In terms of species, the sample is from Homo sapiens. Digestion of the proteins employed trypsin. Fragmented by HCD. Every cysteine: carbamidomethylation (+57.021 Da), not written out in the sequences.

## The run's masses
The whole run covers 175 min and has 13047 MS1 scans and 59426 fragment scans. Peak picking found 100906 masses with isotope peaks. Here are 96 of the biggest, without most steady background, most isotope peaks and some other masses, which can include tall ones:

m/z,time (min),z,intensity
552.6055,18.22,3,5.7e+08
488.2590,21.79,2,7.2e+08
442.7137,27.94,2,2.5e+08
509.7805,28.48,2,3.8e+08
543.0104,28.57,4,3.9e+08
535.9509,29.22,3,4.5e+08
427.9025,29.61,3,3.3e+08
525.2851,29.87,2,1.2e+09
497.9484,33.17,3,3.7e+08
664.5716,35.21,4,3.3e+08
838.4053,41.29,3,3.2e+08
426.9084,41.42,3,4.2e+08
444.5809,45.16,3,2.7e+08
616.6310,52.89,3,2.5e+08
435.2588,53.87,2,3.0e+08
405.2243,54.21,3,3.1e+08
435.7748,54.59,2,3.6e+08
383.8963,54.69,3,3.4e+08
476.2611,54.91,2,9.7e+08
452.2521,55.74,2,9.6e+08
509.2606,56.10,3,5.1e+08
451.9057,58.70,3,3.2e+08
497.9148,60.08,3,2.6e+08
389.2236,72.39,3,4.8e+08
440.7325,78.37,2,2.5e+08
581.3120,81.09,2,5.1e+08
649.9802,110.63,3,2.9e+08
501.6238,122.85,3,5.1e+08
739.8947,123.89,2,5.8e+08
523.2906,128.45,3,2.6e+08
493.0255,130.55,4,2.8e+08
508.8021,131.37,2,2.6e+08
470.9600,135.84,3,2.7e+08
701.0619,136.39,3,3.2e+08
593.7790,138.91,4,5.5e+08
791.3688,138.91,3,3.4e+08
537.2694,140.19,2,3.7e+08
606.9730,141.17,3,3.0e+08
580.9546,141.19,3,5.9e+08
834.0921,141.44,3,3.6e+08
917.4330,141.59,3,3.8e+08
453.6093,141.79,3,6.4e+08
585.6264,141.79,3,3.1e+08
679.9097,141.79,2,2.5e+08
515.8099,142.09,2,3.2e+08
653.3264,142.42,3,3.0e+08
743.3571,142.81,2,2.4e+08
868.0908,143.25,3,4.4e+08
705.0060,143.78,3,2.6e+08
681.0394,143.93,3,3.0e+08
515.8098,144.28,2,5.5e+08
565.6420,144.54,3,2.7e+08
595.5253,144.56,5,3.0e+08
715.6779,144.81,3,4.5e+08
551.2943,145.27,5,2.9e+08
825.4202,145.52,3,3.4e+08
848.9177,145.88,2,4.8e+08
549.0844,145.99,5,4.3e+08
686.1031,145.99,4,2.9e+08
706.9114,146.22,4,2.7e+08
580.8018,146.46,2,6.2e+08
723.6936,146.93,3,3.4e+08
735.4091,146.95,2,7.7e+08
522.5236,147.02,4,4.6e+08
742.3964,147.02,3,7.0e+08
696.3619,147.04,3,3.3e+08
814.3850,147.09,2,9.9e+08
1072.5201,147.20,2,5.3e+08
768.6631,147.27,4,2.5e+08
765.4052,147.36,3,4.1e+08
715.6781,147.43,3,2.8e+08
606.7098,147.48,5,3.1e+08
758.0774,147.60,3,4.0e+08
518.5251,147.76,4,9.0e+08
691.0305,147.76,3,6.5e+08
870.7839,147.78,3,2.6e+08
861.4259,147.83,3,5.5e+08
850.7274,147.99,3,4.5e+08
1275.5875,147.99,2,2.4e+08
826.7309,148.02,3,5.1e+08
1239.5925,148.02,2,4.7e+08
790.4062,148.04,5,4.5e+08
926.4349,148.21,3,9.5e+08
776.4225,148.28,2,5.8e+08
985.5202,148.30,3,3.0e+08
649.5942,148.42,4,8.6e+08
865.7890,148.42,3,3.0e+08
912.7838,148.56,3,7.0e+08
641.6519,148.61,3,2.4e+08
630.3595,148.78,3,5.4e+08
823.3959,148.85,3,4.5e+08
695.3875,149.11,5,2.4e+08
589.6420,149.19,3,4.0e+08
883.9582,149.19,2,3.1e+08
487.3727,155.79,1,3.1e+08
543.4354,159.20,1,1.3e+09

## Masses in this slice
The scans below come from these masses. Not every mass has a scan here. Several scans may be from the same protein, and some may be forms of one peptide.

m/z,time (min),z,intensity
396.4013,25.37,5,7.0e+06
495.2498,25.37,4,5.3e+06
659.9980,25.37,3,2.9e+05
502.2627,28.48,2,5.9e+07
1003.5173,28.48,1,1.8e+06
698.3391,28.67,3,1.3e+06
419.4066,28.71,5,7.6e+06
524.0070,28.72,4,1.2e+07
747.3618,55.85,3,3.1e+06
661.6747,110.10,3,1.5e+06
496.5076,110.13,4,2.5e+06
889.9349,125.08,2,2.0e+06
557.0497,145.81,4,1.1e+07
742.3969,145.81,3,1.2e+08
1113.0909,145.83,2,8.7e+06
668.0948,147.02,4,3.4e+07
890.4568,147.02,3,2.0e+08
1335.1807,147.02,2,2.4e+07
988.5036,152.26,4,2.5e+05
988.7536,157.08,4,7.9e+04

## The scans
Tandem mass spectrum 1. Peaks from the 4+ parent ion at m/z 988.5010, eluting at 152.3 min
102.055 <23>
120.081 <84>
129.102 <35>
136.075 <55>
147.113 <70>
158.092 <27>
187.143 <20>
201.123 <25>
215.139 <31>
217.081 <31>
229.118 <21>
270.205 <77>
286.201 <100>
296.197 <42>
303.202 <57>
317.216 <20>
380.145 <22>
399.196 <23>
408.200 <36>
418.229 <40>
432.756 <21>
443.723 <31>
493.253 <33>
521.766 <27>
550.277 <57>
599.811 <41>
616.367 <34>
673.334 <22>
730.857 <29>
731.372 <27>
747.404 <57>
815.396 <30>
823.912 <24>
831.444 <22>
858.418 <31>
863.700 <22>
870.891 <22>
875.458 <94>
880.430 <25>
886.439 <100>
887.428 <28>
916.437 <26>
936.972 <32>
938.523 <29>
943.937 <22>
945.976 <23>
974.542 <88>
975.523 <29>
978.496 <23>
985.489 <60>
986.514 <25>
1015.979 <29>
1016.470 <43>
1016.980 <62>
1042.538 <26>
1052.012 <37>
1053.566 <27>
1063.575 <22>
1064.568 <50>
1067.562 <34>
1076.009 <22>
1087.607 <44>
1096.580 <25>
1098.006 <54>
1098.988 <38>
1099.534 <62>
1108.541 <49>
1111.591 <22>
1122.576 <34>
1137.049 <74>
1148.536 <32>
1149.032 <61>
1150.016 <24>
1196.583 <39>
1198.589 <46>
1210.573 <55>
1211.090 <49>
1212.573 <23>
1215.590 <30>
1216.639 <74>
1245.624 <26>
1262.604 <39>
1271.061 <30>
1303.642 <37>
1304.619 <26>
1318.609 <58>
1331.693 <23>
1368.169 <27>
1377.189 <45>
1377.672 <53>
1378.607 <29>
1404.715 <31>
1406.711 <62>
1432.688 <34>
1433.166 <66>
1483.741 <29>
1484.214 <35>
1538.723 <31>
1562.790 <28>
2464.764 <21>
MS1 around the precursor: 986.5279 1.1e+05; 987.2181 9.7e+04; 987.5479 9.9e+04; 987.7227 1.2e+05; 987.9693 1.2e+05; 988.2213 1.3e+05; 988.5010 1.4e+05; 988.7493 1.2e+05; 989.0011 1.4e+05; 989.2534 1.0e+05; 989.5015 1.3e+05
Assignment: RGTGGVDTAAVGGVFDVSNADRLGFSEVELVQMVVDGVK (confidence 0.99)
From: Creatine kinase B-type (CKB, P12277)
Peak annotations:
102.055	Imm-E
120.081	Imm-F
129.102	y1-H2O
147.113	y1
158.092	b3^2+
201.123	int EV-CO
217.081	int DT
229.118	int EV
303.202	y3
399.196	b9-H2O^2+
408.200	b9^2+
418.229	y4
443.723	b10^2+
493.253	b11^2+
521.766	b12^2+
550.277	b13^2+
599.811	b14^2+
616.367	y6
673.334	b15^2+
730.857	b16^2+
747.404	y7
815.396	b9
823.912	b18^2+
875.458	y8
886.439	b10
916.437	b20^2+
974.542	y9
985.489	b11
1042.538	b12
1052.012	b22^2+
1087.607	y10
1099.534	b13
1108.541	b23^2+
1137.049	b24^2+
1216.639	y11
1245.624	b26-NH3^2+
1303.642	y24^2+
1368.169	b28^2+
1377.189	y25^2+
1432.688	b29^2+
1483.741	y28^2+

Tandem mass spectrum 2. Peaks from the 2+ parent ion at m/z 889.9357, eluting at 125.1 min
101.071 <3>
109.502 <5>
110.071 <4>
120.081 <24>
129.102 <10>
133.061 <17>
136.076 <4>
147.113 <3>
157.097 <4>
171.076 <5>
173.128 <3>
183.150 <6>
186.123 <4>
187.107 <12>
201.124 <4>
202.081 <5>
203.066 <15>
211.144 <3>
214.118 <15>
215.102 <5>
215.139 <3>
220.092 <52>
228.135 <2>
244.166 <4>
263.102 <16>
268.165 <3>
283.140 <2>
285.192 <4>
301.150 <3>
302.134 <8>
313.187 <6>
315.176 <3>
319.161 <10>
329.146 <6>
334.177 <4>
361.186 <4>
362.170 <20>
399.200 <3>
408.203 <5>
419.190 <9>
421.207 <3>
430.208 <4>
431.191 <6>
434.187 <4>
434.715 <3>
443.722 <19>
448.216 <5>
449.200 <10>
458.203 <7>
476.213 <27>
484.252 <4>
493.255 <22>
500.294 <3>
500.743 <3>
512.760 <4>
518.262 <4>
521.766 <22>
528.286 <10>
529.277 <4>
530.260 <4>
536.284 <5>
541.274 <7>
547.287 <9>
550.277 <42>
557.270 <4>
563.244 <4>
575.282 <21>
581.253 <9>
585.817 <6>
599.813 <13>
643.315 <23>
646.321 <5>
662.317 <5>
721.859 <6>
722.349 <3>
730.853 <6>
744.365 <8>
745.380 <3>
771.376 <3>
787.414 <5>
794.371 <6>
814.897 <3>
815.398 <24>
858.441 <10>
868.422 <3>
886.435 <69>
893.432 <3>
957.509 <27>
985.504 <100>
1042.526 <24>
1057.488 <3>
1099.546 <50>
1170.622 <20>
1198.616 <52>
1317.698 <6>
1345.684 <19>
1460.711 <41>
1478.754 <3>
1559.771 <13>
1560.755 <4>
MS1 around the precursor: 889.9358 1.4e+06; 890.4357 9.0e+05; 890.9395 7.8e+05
Against scan 1, the neutral mass is about 2172.12 Da lighter. The peaks in common include that scan's b11, b11^2+, b12, b12^2+, b13, b13^2+, b14^2+ and b16^2+.
Assignment: RGTGGVDTAAVGGVFDVSN (confidence 0.99)
From: Creatine kinase B-type (CKB, P12277)
Peak annotations:
120.081	Imm-F
129.102	int GV-CO
133.061	y1
157.097	int GV
187.107	int VS
202.081	y2-H2O
203.066	y2-NH3
214.118	int GGV
215.102	int VD
220.092	y2
228.135	int AVG
263.102	int FD
301.150	y3-H2O
302.134	y3-NH3
313.187	int VGGV
315.176	b3
319.161	y3
329.146	int GGVD
361.186	int GGVF
362.170	int VFD
399.200	b9-H2O^2+
408.203	b9^2+
419.190	int GVFD
434.187	y4
434.715	b10-H2O^2+
443.722	b10^2+
449.200	int FDVS
484.252	b11-H2O^2+
493.255	b11^2+
500.294	a6
512.760	b12-H2O^2+
521.766	b12^2+
528.286	b6
541.274	b13-H2O^2+
550.277	b13^2+
563.244	y5-H2O
581.253	y5
599.813	b14^2+
643.315	b7
662.317	y6-H2O
721.859	b16-H2O^2+
722.349	b16-NH3^2+
730.853	b16^2+
744.365	b8
794.371	y8
814.897	b18-H2O^2+
815.398	b9
858.441	a10
868.422	b10-H2O
886.435	b10
893.432	y9
957.509	a11
985.504	b11
1042.526	b12
1099.546	b13
1170.622	a14
1198.616	b14
1345.684	b15
1460.711	b16
1559.771	b17

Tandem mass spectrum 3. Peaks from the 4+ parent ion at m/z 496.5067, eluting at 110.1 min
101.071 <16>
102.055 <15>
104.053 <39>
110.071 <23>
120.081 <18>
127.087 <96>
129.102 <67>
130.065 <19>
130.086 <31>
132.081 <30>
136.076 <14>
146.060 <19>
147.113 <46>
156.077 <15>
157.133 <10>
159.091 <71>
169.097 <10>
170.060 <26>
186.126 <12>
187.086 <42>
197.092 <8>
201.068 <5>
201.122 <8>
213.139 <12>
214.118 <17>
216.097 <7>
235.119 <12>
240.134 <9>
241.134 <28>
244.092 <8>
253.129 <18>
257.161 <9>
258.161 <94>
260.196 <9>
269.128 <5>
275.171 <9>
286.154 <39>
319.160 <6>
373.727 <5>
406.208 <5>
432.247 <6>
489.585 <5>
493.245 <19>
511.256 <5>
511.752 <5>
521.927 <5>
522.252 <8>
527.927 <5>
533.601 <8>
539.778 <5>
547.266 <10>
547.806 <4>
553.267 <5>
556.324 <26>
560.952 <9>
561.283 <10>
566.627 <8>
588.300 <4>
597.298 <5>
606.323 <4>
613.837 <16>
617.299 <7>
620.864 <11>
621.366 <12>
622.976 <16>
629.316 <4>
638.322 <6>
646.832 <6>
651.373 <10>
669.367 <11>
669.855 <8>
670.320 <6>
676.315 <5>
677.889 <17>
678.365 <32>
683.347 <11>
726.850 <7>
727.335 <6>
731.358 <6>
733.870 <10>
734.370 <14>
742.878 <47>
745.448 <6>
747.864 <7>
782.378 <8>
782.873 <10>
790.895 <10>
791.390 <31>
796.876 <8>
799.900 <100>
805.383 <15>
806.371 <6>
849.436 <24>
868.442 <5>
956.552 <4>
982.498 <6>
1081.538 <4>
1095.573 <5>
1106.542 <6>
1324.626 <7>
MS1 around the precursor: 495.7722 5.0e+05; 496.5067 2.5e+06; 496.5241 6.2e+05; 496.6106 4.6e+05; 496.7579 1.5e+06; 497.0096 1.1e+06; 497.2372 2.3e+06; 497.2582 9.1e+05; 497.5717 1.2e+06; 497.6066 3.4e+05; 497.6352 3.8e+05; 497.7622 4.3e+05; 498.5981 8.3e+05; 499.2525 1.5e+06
Assignment: VWVNEEDHLRVISMQK (confidence 0.98)
From: Creatine kinase B-type (CKB, P12277)
Peak annotations:
101.071	Imm-Q
102.055	Imm-E
104.053	Imm-M
110.071	Imm-H
129.102	y1-H2O
130.086	y1-NH3
147.113	y1
159.091	Imm-W
201.122	int IS
214.118	int VN
216.097	int NE-CO
244.092	int NE
257.161	y2-H2O
258.161	a2
275.171	y2
286.154	b2
406.208	y3
493.245	y4
533.601	y13^3+
547.806	y9-NH3^2+
556.324	y9^2+
566.627	y14^3+
606.323	y5
613.837	y10^2+
678.365	y11^2+
733.870	y12-H2O^2+
734.370	y12-NH3^2+
742.878	y12^2+
790.895	y13-H2O^2+
791.390	y13-NH3^2+
799.900	y13^2+
849.436	y14^2+

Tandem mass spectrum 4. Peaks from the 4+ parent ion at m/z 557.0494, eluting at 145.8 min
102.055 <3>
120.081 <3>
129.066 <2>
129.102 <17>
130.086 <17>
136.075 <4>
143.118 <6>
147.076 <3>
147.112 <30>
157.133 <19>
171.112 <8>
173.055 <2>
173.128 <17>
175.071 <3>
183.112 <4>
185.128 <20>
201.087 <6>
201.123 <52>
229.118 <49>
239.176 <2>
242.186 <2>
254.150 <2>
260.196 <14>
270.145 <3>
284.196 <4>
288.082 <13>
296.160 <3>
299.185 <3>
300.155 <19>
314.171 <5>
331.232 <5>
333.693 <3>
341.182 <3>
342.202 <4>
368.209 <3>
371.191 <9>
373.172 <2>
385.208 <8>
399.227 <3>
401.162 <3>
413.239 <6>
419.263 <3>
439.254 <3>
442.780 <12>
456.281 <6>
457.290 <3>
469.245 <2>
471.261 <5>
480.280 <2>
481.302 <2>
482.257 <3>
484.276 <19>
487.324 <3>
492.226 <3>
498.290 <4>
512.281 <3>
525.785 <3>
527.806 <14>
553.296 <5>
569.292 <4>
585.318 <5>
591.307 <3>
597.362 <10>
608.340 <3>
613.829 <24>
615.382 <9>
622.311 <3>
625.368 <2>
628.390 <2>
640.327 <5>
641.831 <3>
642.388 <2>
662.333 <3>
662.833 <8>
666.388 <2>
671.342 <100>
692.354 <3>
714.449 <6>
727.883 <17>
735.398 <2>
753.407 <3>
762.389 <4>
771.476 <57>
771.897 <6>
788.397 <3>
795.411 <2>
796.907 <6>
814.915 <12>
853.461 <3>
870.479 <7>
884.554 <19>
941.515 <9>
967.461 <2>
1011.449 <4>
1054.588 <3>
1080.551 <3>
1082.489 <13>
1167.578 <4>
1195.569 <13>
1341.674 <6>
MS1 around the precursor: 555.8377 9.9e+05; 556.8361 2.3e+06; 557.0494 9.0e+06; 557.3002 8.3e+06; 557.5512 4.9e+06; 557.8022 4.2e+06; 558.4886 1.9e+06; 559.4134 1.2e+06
Assignment: LAVEALSSLDGDLAGRYYALK (confidence 0.99)
From: Creatine kinase B-type (CKB, P12277)
Peak annotations:
102.055	Imm-E
129.066	int AG
129.102	y1-H2O
130.086	y1-NH3
136.075	Imm-Y
143.118	int AV-CO
147.076	int SS-CO
147.112	y1
157.133	a2
171.112	int AV
173.055	int DG
173.128	int LS-CO
175.071	int SS
183.112	int LS-H2O
185.128	b2
201.087	int EA
201.123	int LS
229.118	int VE
242.186	y2-H2O
260.196	y2
284.196	b3
288.082	int DGD
296.160	int EAL-H2O
300.155	int AVE
314.171	int EAL
331.232	y3
371.191	int AVEA
373.172	int SLDG
413.239	b4
456.281	a5
471.261	y8^2+
484.276	b5
527.806	y9^2+
585.318	y10^2+
597.362	b6
613.829	y11^2+
640.327	y5-NH3
662.333	y12-H2O^2+
662.833	y12-NH3^2+
671.342	y12^2+
727.883	y13^2+
753.407	b8-H2O
762.389	y14-H2O^2+
814.915	y15^2+
853.461	y7-NH3
870.479	y7
941.515	y8
1341.674	y12

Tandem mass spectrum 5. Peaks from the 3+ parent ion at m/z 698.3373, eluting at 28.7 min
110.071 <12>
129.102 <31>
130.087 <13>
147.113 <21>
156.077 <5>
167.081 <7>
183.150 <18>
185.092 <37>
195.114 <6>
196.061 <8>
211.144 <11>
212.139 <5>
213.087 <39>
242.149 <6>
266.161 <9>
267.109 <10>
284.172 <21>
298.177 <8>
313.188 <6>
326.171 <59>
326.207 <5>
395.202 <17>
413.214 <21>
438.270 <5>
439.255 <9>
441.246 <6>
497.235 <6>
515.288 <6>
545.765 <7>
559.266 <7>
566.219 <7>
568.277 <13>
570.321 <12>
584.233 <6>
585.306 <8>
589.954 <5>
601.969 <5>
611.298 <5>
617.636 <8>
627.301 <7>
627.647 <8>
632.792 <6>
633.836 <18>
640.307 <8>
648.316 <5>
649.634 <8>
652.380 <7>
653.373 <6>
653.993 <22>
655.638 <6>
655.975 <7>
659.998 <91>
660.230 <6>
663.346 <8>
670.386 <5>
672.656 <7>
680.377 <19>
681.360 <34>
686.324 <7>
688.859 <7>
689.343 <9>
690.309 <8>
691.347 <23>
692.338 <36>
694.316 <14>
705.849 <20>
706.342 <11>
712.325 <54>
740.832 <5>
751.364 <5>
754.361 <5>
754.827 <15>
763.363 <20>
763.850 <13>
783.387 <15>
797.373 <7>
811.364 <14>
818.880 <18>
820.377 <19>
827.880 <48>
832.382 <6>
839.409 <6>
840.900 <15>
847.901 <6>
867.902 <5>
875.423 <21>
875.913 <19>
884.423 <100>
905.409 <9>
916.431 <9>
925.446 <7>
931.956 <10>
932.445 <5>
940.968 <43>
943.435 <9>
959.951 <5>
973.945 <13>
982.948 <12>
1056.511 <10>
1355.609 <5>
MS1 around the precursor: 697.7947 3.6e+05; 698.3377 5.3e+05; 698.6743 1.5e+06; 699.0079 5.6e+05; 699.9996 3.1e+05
Assignment: DPIIEDRHGGYKPSDEHK (confidence 0.99)
From: Creatine kinase B-type (CKB, P12277)
Peak annotations:
110.071	Imm-H
129.102	y1-H2O
130.087	y1-NH3
147.113	y1
183.150	int PI-CO
185.092	a2
211.144	int PI
213.087	b2
266.161	y2-H2O
267.109	int EH
284.172	y2
298.177	a3
313.188	int KPS
326.171	b3
395.202	y3-H2O
413.214	y3
439.255	b4
545.765	b10^2+
559.266	y10^2+
566.219	int PSDEH
589.954	y15^3+
627.301	b11^2+
627.647	y16^3+
659.998	y17^3+
691.347	b12^2+
692.338	parent-H2O^3+
694.316	y6-H2O
705.849	y12^2+
712.325	y6
754.361	y13-H2O^2+
763.363	y13^2+
783.387	b14^2+
818.880	y14-H2O^2+
827.880	y14^2+
832.382	b15-NH3^2+
840.900	b15^2+
875.423	y15-H2O^2+
875.913	y15-NH3^2+
884.423	y15^2+
931.956	y16-H2O^2+
932.445	y16-NH3^2+
940.968	y16^2+
973.945	b17^2+

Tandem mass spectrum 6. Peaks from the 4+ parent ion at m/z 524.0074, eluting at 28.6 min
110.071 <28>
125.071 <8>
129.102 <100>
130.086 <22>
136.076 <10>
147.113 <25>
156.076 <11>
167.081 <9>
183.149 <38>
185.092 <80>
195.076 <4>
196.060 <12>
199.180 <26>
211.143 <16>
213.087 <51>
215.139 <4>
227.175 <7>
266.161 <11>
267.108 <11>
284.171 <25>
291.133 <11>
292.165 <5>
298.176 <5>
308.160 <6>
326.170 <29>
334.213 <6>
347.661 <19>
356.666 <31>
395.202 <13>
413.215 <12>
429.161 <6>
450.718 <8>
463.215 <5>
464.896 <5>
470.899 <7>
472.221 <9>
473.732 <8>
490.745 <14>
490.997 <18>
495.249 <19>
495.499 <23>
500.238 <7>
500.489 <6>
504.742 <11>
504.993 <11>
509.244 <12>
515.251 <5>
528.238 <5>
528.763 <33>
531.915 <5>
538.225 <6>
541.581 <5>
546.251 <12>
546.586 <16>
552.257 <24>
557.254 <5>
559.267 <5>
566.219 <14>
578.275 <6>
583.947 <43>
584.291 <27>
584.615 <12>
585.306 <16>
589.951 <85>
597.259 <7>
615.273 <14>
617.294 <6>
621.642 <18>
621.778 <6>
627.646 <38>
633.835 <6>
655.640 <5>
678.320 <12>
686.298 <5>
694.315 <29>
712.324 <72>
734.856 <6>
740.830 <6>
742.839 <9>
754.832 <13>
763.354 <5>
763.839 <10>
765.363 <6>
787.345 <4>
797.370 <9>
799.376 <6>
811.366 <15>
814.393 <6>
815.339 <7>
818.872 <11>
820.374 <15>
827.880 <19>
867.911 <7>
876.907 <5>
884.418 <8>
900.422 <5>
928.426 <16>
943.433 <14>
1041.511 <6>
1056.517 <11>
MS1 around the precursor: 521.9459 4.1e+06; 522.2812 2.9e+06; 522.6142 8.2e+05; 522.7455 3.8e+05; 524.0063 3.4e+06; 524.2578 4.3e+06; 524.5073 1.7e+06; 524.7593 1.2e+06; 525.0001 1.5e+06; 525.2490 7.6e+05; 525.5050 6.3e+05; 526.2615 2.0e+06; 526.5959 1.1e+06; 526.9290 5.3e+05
The same neutral mass as scan 5, in a different charge state and at about the same time. Shared peaks include scan 5's y3, y6, y10^2+, y13^2+, y14^2+, y15^2+, y15^3+ and y16^3+.
Assignment: DPIIEDRHGGYKPSDEHK (confidence 0.99)
From: Creatine kinase B-type (CKB, P12277)
Peak annotations:
110.071	Imm-H
129.102	y1-H2O
130.086	y1-NH3
136.076	Imm-Y
147.113	y1
183.149	int PI-CO
185.092	a2
195.076	b2-H2O
199.180	int II-CO
211.143	int PI
213.087	b2
227.175	int II
266.161	y2-H2O
267.108	int EH
284.171	y2
292.165	int YK
298.176	a3
308.160	b3-H2O
326.170	b3
347.661	y6-H2O^2+
356.666	y6^2+
395.202	y3-H2O
413.215	y3
429.161	int PSDE
470.899	y12^3+
495.249	y17^4+
495.499	y17^4+ iso1
509.244	y13^3+
528.238	y4
552.257	y14^3+
559.267	y10^2+
566.219	int PSDEH
589.951	y15^3+
597.259	y5-H2O
615.273	y5
627.646	y16^3+
694.315	y6-H2O
712.324	y6
763.354	y13^2+
818.872	y14-H2O^2+
827.880	y14^2+
884.418	y15^2+

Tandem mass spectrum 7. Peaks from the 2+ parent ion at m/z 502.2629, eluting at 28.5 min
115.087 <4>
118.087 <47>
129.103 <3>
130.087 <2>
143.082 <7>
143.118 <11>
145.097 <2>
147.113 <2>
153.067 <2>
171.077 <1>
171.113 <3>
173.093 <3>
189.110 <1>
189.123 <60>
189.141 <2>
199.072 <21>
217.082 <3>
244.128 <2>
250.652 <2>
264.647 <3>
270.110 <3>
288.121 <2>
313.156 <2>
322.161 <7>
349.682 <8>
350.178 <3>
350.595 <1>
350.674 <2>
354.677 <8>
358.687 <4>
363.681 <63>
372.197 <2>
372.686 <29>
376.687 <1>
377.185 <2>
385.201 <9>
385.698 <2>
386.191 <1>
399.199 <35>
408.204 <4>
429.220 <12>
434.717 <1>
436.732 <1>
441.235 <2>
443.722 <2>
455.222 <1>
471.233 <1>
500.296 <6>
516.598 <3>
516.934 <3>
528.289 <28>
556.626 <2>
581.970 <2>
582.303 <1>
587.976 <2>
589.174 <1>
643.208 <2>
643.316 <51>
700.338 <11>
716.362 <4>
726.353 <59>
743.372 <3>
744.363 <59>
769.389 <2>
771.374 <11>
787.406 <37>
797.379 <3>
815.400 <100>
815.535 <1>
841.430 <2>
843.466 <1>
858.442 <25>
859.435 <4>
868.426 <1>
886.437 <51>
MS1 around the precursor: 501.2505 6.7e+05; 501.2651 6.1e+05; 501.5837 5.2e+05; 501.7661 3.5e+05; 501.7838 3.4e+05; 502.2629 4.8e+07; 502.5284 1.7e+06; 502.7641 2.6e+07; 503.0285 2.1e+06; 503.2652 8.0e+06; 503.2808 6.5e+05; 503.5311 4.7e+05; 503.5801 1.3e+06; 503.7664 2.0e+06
Compared with scan 2, the neutral mass is about 775.35 Da lighter. Recurring here: scan 2's b6, b7, b8, b9, b9^2+, b10 and b10^2+. Moved by the same mass: scan 2's y9 to 118.087 (y1 here).
Assignment: RGTGGVDTAAV (confidence 0.99)
From: Creatine kinase B-type (CKB, P12277) (or a close relative)
Peak annotations:
115.087	int AA-CO
118.087	y1
143.082	int AA
145.097	int TA-CO
171.113	y2-H2O
173.093	int TA
189.123	y2
199.072	int DT-H2O
217.082	int DT
244.128	int TAA
264.647	b6^2+
270.110	int DTA-H2O
288.121	int DTA
313.156	b7-H2O^2+
322.161	b7^2+
363.681	b8-H2O^2+
372.197	b4
372.686	b8^2+
399.199	b9-H2O^2+
408.204	b9^2+
429.220	b5
434.717	b10-H2O^2+
443.722	b10^2+
500.296	a6
528.289	b6
643.316	b7
726.353	b8-H2O
744.363	b8
787.406	a9
815.400	b9
858.442	a10
868.426	b10-H2O
886.437	b10

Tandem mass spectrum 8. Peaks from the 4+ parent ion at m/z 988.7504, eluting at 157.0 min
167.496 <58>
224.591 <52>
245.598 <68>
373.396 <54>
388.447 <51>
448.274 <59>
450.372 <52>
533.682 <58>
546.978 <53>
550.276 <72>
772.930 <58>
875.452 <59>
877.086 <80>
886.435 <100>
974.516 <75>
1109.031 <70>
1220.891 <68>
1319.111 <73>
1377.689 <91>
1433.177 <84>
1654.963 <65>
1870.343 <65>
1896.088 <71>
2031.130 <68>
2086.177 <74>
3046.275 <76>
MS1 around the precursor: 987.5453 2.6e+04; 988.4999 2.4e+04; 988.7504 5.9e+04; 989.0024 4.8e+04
Assignment: RGTGGVDTAAVGGVFDVSN(deam)ADRLGFSEVELVQMVVDGVK (confidence 0.45); RGTGGVDTAAVGGVFDVSNADR(cit)LGFSEVELVQMVVDGVK (confidence 0.05)
From: Creatine kinase B-type (CKB, P12277), if the peptide is right
Peak annotations (first sequence):
550.276	b13^2+
875.452	y8
886.435	b10
974.516	y9
1109.031	b23^2+
1319.111	b27^2+
1377.689	y25^2+
1433.177	b29^2+

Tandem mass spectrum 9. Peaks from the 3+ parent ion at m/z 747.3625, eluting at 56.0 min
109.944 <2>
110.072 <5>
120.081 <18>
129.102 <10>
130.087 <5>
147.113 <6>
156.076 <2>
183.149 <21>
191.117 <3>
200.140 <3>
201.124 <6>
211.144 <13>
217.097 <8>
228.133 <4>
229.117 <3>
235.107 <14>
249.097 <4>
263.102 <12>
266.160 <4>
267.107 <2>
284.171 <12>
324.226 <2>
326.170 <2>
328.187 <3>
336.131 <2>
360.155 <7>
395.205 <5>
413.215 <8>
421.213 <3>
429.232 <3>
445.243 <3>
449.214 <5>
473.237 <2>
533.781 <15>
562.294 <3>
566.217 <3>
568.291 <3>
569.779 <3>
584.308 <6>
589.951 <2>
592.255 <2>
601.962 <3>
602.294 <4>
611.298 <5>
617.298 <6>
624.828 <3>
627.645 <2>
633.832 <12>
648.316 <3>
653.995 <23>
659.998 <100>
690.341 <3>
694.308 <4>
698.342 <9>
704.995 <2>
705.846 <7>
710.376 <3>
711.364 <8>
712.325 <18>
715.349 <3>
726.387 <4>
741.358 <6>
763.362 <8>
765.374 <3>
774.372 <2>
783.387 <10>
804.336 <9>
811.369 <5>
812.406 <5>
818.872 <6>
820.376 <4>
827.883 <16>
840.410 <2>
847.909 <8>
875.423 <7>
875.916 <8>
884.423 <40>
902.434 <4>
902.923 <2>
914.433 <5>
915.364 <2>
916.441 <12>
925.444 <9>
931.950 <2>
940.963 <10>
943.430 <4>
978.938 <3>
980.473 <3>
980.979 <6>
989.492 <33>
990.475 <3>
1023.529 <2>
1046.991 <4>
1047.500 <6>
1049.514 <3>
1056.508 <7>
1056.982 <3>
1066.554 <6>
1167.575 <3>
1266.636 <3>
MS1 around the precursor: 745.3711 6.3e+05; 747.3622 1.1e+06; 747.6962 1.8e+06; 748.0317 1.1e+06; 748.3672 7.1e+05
Against scan 6, this peptide measures about 147.07 Da heavier. Shared peaks include that scan's y1, y2, y3, y6, y13^2+, y14^2+, y15^2+ and y16^3+. Shifted by that mass: that scan's b2 to 360.155 (b3 here), b3 to 473.237 (b4 here).
Assignment: FDPIIEDRHGGYKPSDEHK (confidence 0.99)
From: Creatine kinase B-type (CKB, P12277)
Peak annotations:
110.072	Imm-H
120.081	Imm-F
129.102	y1-H2O
130.087	y1-NH3
147.113	y1
183.149	int PI-CO
211.144	int PI
235.107	a2
249.097	int EH-H2O
263.102	b2
266.160	y2-H2O
267.107	int EH
284.171	y2
324.226	int PII
326.170	int DPI
360.155	b3
395.205	y3-H2O
413.215	y3
445.243	a4
473.237	b4
566.217	int PSDEH
627.645	y16^3+
659.998	y17^3+
694.308	y6-H2O
698.342	y18^3+
705.846	y12^2+
712.325	y6
741.358	parent-H2O^3+
763.362	y13^2+
818.872	y14-H2O^2+
827.883	y14^2+
840.410	y7
847.909	b15-H2O^2+
875.423	y15-H2O^2+
875.916	y15-NH3^2+
884.423	y15^2+
914.433	b16^2+
931.950	y16-H2O^2+
940.963	y16^2+
980.473	y17-H2O^2+
980.979	y17-NH3^2+
989.492	y17^2+
1046.991	y18^2+
1047.500	b18^2+

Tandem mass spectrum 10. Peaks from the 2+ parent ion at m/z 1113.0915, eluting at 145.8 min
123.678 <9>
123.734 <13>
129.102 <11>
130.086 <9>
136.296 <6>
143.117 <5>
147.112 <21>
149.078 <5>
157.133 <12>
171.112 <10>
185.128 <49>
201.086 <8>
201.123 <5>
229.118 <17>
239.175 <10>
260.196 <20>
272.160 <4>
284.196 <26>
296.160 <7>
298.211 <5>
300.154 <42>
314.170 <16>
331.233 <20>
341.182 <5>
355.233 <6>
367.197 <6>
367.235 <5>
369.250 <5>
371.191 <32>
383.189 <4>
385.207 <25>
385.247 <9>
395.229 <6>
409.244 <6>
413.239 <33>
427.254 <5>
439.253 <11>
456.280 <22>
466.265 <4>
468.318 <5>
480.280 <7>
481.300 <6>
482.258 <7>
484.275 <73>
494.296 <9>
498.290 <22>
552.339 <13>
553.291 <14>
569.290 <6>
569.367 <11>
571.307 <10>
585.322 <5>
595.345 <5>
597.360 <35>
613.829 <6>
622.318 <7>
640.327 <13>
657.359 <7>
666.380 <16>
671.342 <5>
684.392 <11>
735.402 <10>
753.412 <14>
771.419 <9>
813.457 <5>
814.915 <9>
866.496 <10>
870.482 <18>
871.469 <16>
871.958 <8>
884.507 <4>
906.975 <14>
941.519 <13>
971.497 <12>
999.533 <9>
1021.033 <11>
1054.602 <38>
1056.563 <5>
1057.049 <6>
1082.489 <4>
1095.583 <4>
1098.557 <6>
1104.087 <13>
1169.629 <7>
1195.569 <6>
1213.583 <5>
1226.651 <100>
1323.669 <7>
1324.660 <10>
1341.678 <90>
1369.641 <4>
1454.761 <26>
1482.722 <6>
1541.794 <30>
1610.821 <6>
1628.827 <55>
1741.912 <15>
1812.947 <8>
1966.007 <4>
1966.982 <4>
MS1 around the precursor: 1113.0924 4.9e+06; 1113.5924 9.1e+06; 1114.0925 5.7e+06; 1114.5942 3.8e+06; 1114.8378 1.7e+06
Same neutral mass as scan 4, in a different charge state and at about the same time. Recurring here: scan 4's y3, y7, y8, y10^2+, y11^2+, y12, y12^2+ and y15^2+.
Assignment: LAVEALSSLDGDLAGRYYALK (confidence 0.99)
From: Creatine kinase B-type (CKB, P12277)
Peak annotations:
129.102	y1-H2O
130.086	y1-NH3
143.117	int AV-CO
147.112	y1
157.133	a2
171.112	int AV
185.128	b2
201.086	int EA
201.123	int LS
229.118	int VE
260.196	y2
272.160	int ALS
284.196	b3
296.160	int EAL-H2O
300.154	int AVE
314.170	int EAL
331.233	y3
371.191	int AVEA
385.247	a4
395.229	b4-H2O
413.239	b4
456.280	a5
466.265	b5-H2O
484.275	b5
494.296	y4
569.367	a6
585.322	y10^2+
597.360	b6
613.829	y11^2+
640.327	y5-NH3
657.359	y5
666.380	b7-H2O
671.342	y12^2+
684.392	b7
753.412	b8-H2O
771.419	b8
813.457	y6
814.915	y15^2+
866.496	b9-H2O
870.482	y7
884.507	b9
906.975	y17^2+
941.519	y8
971.497	y18^2+
999.533	b10
1021.033	y19^2+
1054.602	y9
1056.563	b11
1104.087	parent-H2O^2+
1169.629	y10
1226.651	y11
1323.669	y12-H2O
1324.660	y12-NH3
1341.678	y12
1454.761	y13
1541.794	y14
1610.821	y15-H2O
1628.827	y15
1741.912	y16
1812.947	y17

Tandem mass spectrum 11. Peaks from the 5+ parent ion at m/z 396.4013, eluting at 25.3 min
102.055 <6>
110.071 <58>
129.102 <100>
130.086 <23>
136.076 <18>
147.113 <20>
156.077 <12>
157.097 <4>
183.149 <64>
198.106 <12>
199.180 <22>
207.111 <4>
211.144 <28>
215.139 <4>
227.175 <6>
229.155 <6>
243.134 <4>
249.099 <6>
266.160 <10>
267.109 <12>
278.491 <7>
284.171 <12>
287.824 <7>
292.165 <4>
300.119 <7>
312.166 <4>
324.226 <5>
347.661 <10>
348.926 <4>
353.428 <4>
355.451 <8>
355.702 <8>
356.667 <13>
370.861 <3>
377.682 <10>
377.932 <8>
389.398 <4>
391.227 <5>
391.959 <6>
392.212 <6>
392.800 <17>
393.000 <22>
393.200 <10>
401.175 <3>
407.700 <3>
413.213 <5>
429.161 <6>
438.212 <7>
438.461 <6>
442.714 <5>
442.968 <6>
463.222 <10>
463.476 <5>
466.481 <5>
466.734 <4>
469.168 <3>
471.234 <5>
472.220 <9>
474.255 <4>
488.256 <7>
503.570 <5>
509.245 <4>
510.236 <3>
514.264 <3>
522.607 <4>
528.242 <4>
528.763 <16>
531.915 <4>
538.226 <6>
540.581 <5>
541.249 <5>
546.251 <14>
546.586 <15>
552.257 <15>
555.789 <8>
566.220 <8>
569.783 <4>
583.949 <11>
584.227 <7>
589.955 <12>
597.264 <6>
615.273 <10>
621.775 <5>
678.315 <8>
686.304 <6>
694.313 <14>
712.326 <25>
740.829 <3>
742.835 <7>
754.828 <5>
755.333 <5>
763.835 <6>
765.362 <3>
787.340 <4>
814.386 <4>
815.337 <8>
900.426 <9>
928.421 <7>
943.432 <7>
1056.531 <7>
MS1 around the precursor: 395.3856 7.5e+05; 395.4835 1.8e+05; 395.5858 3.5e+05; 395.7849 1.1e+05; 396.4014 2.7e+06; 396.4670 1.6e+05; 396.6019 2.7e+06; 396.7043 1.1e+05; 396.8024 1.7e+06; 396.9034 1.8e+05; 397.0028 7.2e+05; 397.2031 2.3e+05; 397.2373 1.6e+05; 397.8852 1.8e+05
Relative to scan 5, the neutral mass is about 115.02 Da lighter. Recurring here: scan 5's y1, y2, y3, y6 and y15^3+. Shifted by that mass, divided by the ion's charge: that scan's b3 to 211.144 (b2 here), b4 to 324.226 (b3 here), b10^2+ to 488.256 (b9^2+ here), b11^2+ to 569.783 (b10^2+ here).
Assignment: PIIEDRHGGYKPSDEHK (confidence 0.99)
From: Creatine kinase B-type (CKB, P12277)
Peak annotations:
102.055	Imm-E
110.071	Imm-H
129.102	y1-H2O
130.086	y1-NH3
136.076	Imm-Y
147.113	y1
183.149	a2
198.106	y3-H2O^2+
199.180	int II-CO
207.111	y3^2+
211.144	b2
215.139	int IE-CO
227.175	int II
243.134	int IE
249.099	int EH-H2O
266.160	y2-H2O
267.109	int EH
284.171	y2
287.824	b7^3+
292.165	int YK
300.119	int PSD
324.226	b3
347.661	y6-H2O^2+
356.667	y6^2+
392.800	parent-H2O^5+
393.000	parent-NH3^5+
393.200	parent-NH3^5+ iso1
401.175	int EDR
413.213	y3
429.161	int PSDE
469.168	int SDEH
488.256	b9^2+
509.245	y13^3+
510.236	y4-H2O
514.264	int IEDR
528.242	y4
552.257	y14^3+
566.220	int PSDEH
569.783	b10^2+
589.955	y15^3+
597.264	y5-H2O
615.273	y5
694.313	y6-H2O
712.326	y6

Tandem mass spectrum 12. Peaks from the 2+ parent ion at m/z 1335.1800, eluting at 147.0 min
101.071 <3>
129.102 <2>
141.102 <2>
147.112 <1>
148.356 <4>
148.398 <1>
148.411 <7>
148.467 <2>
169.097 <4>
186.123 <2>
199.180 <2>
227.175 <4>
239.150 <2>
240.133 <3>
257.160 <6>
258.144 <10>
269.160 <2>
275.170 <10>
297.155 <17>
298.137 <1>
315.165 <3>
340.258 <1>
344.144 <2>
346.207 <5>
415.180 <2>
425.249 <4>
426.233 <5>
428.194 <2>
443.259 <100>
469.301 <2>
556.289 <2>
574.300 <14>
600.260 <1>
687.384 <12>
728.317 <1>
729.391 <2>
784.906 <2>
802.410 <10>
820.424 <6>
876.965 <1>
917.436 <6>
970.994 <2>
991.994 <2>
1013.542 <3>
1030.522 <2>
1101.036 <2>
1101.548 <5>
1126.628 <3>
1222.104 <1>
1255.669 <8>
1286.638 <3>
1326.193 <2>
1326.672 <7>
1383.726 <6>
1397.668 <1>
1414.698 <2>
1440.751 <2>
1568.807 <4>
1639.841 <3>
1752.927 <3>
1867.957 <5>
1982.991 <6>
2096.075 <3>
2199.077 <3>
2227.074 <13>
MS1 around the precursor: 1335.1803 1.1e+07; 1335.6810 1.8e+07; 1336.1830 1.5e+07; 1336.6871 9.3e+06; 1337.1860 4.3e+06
Assignment: LLIEMEQRLEQGQAIDDLMPAQK (confidence 0.99)
From: Creatine kinase B-type (CKB, P12277)
Peak annotations:
101.071	Imm-Q
129.102	y1-H2O
141.102	int PA-CO
147.112	y1
169.097	int PA
199.180	a2
227.175	b2
257.160	y2-H2O
258.144	y2-NH3
275.170	y2
297.155	int PAQ
340.258	b3
344.144	int IDD
346.207	y3
415.180	int AIDD
425.249	y4-H2O
426.233	y4-NH3
428.194	int MPAQ
443.259	y4
469.301	b4
574.300	y5
687.384	y6
784.906	b13^2+
802.410	y7
820.424	b14^2+
876.965	b15^2+
917.436	y8
970.994	y17^2+
991.994	b17^2+
1013.542	b8
1030.522	y9
1101.036	y19^2+
1101.548	y10
1126.628	b9
1222.104	y21^2+
1255.669	b10
1286.638	y12
1326.672	parent-NH3^2+
1383.726	b11
1397.668	y13-NH3
1414.698	y13
1440.751	b12
1568.807	b13
1639.841	b14
1752.927	b15
1867.957	b16
1982.991	b17
2096.075	b18

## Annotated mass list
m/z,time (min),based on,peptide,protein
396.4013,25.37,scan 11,PIIEDRHGGYKPSDEHK,CKB
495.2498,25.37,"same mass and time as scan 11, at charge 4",PIIEDRHGGYKPSDEHK,CKB
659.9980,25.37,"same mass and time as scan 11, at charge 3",PIIEDRHGGYKPSDEHK,CKB
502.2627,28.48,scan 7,RGTGGVDTAAV,CKB (or a close relative)
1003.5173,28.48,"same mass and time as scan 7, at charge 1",RGTGGVDTAAV,CKB (or a close relative)
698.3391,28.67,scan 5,DPIIEDRHGGYKPSDEHK,CKB
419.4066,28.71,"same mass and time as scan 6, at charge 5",DPIIEDRHGGYKPSDEHK,CKB
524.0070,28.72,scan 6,DPIIEDRHGGYKPSDEHK,CKB
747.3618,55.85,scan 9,FDPIIEDRHGGYKPSDEHK,CKB
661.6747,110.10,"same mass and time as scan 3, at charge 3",VWVNEEDHLRVISMQK,CKB
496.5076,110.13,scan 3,VWVNEEDHLRVISMQK,CKB
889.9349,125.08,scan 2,RGTGGVDTAAVGGVFDVSN,CKB
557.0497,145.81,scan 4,LAVEALSSLDGDLAGRYYALK,CKB
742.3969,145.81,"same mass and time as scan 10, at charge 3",LAVEALSSLDGDLAGRYYALK,CKB
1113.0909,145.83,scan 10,LAVEALSSLDGDLAGRYYALK,CKB
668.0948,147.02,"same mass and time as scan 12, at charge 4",LLIEMEQRLEQGQAIDDLMPAQK,CKB
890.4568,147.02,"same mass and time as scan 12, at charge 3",LLIEMEQRLEQGQAIDDLMPAQK,CKB
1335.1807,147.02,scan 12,LLIEMEQRLEQGQAIDDLMPAQK,CKB
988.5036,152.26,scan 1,RGTGGVDTAAVGGVFDVSNADRLGFSEVELVQMVVDGVK,CKB
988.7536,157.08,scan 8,RGTGGVDTAAVGGVFDVSN(deam)ADRLGFSEVELVQMVVDGVK (only a guess),"CKB, if the peptide is right"

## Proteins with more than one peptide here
- Scans 1, 2, 3, 4, 5, 6, 7, 9, 10, 11 and 12: 9 peptides of Creatine kinase B-type (CKB, P12277). These scans cover residues 89-107, 157-177, 227-242 and 320-381 of its 381 residues. 1 of the peptides could also come from a close relative. Scan 8 may belong here too.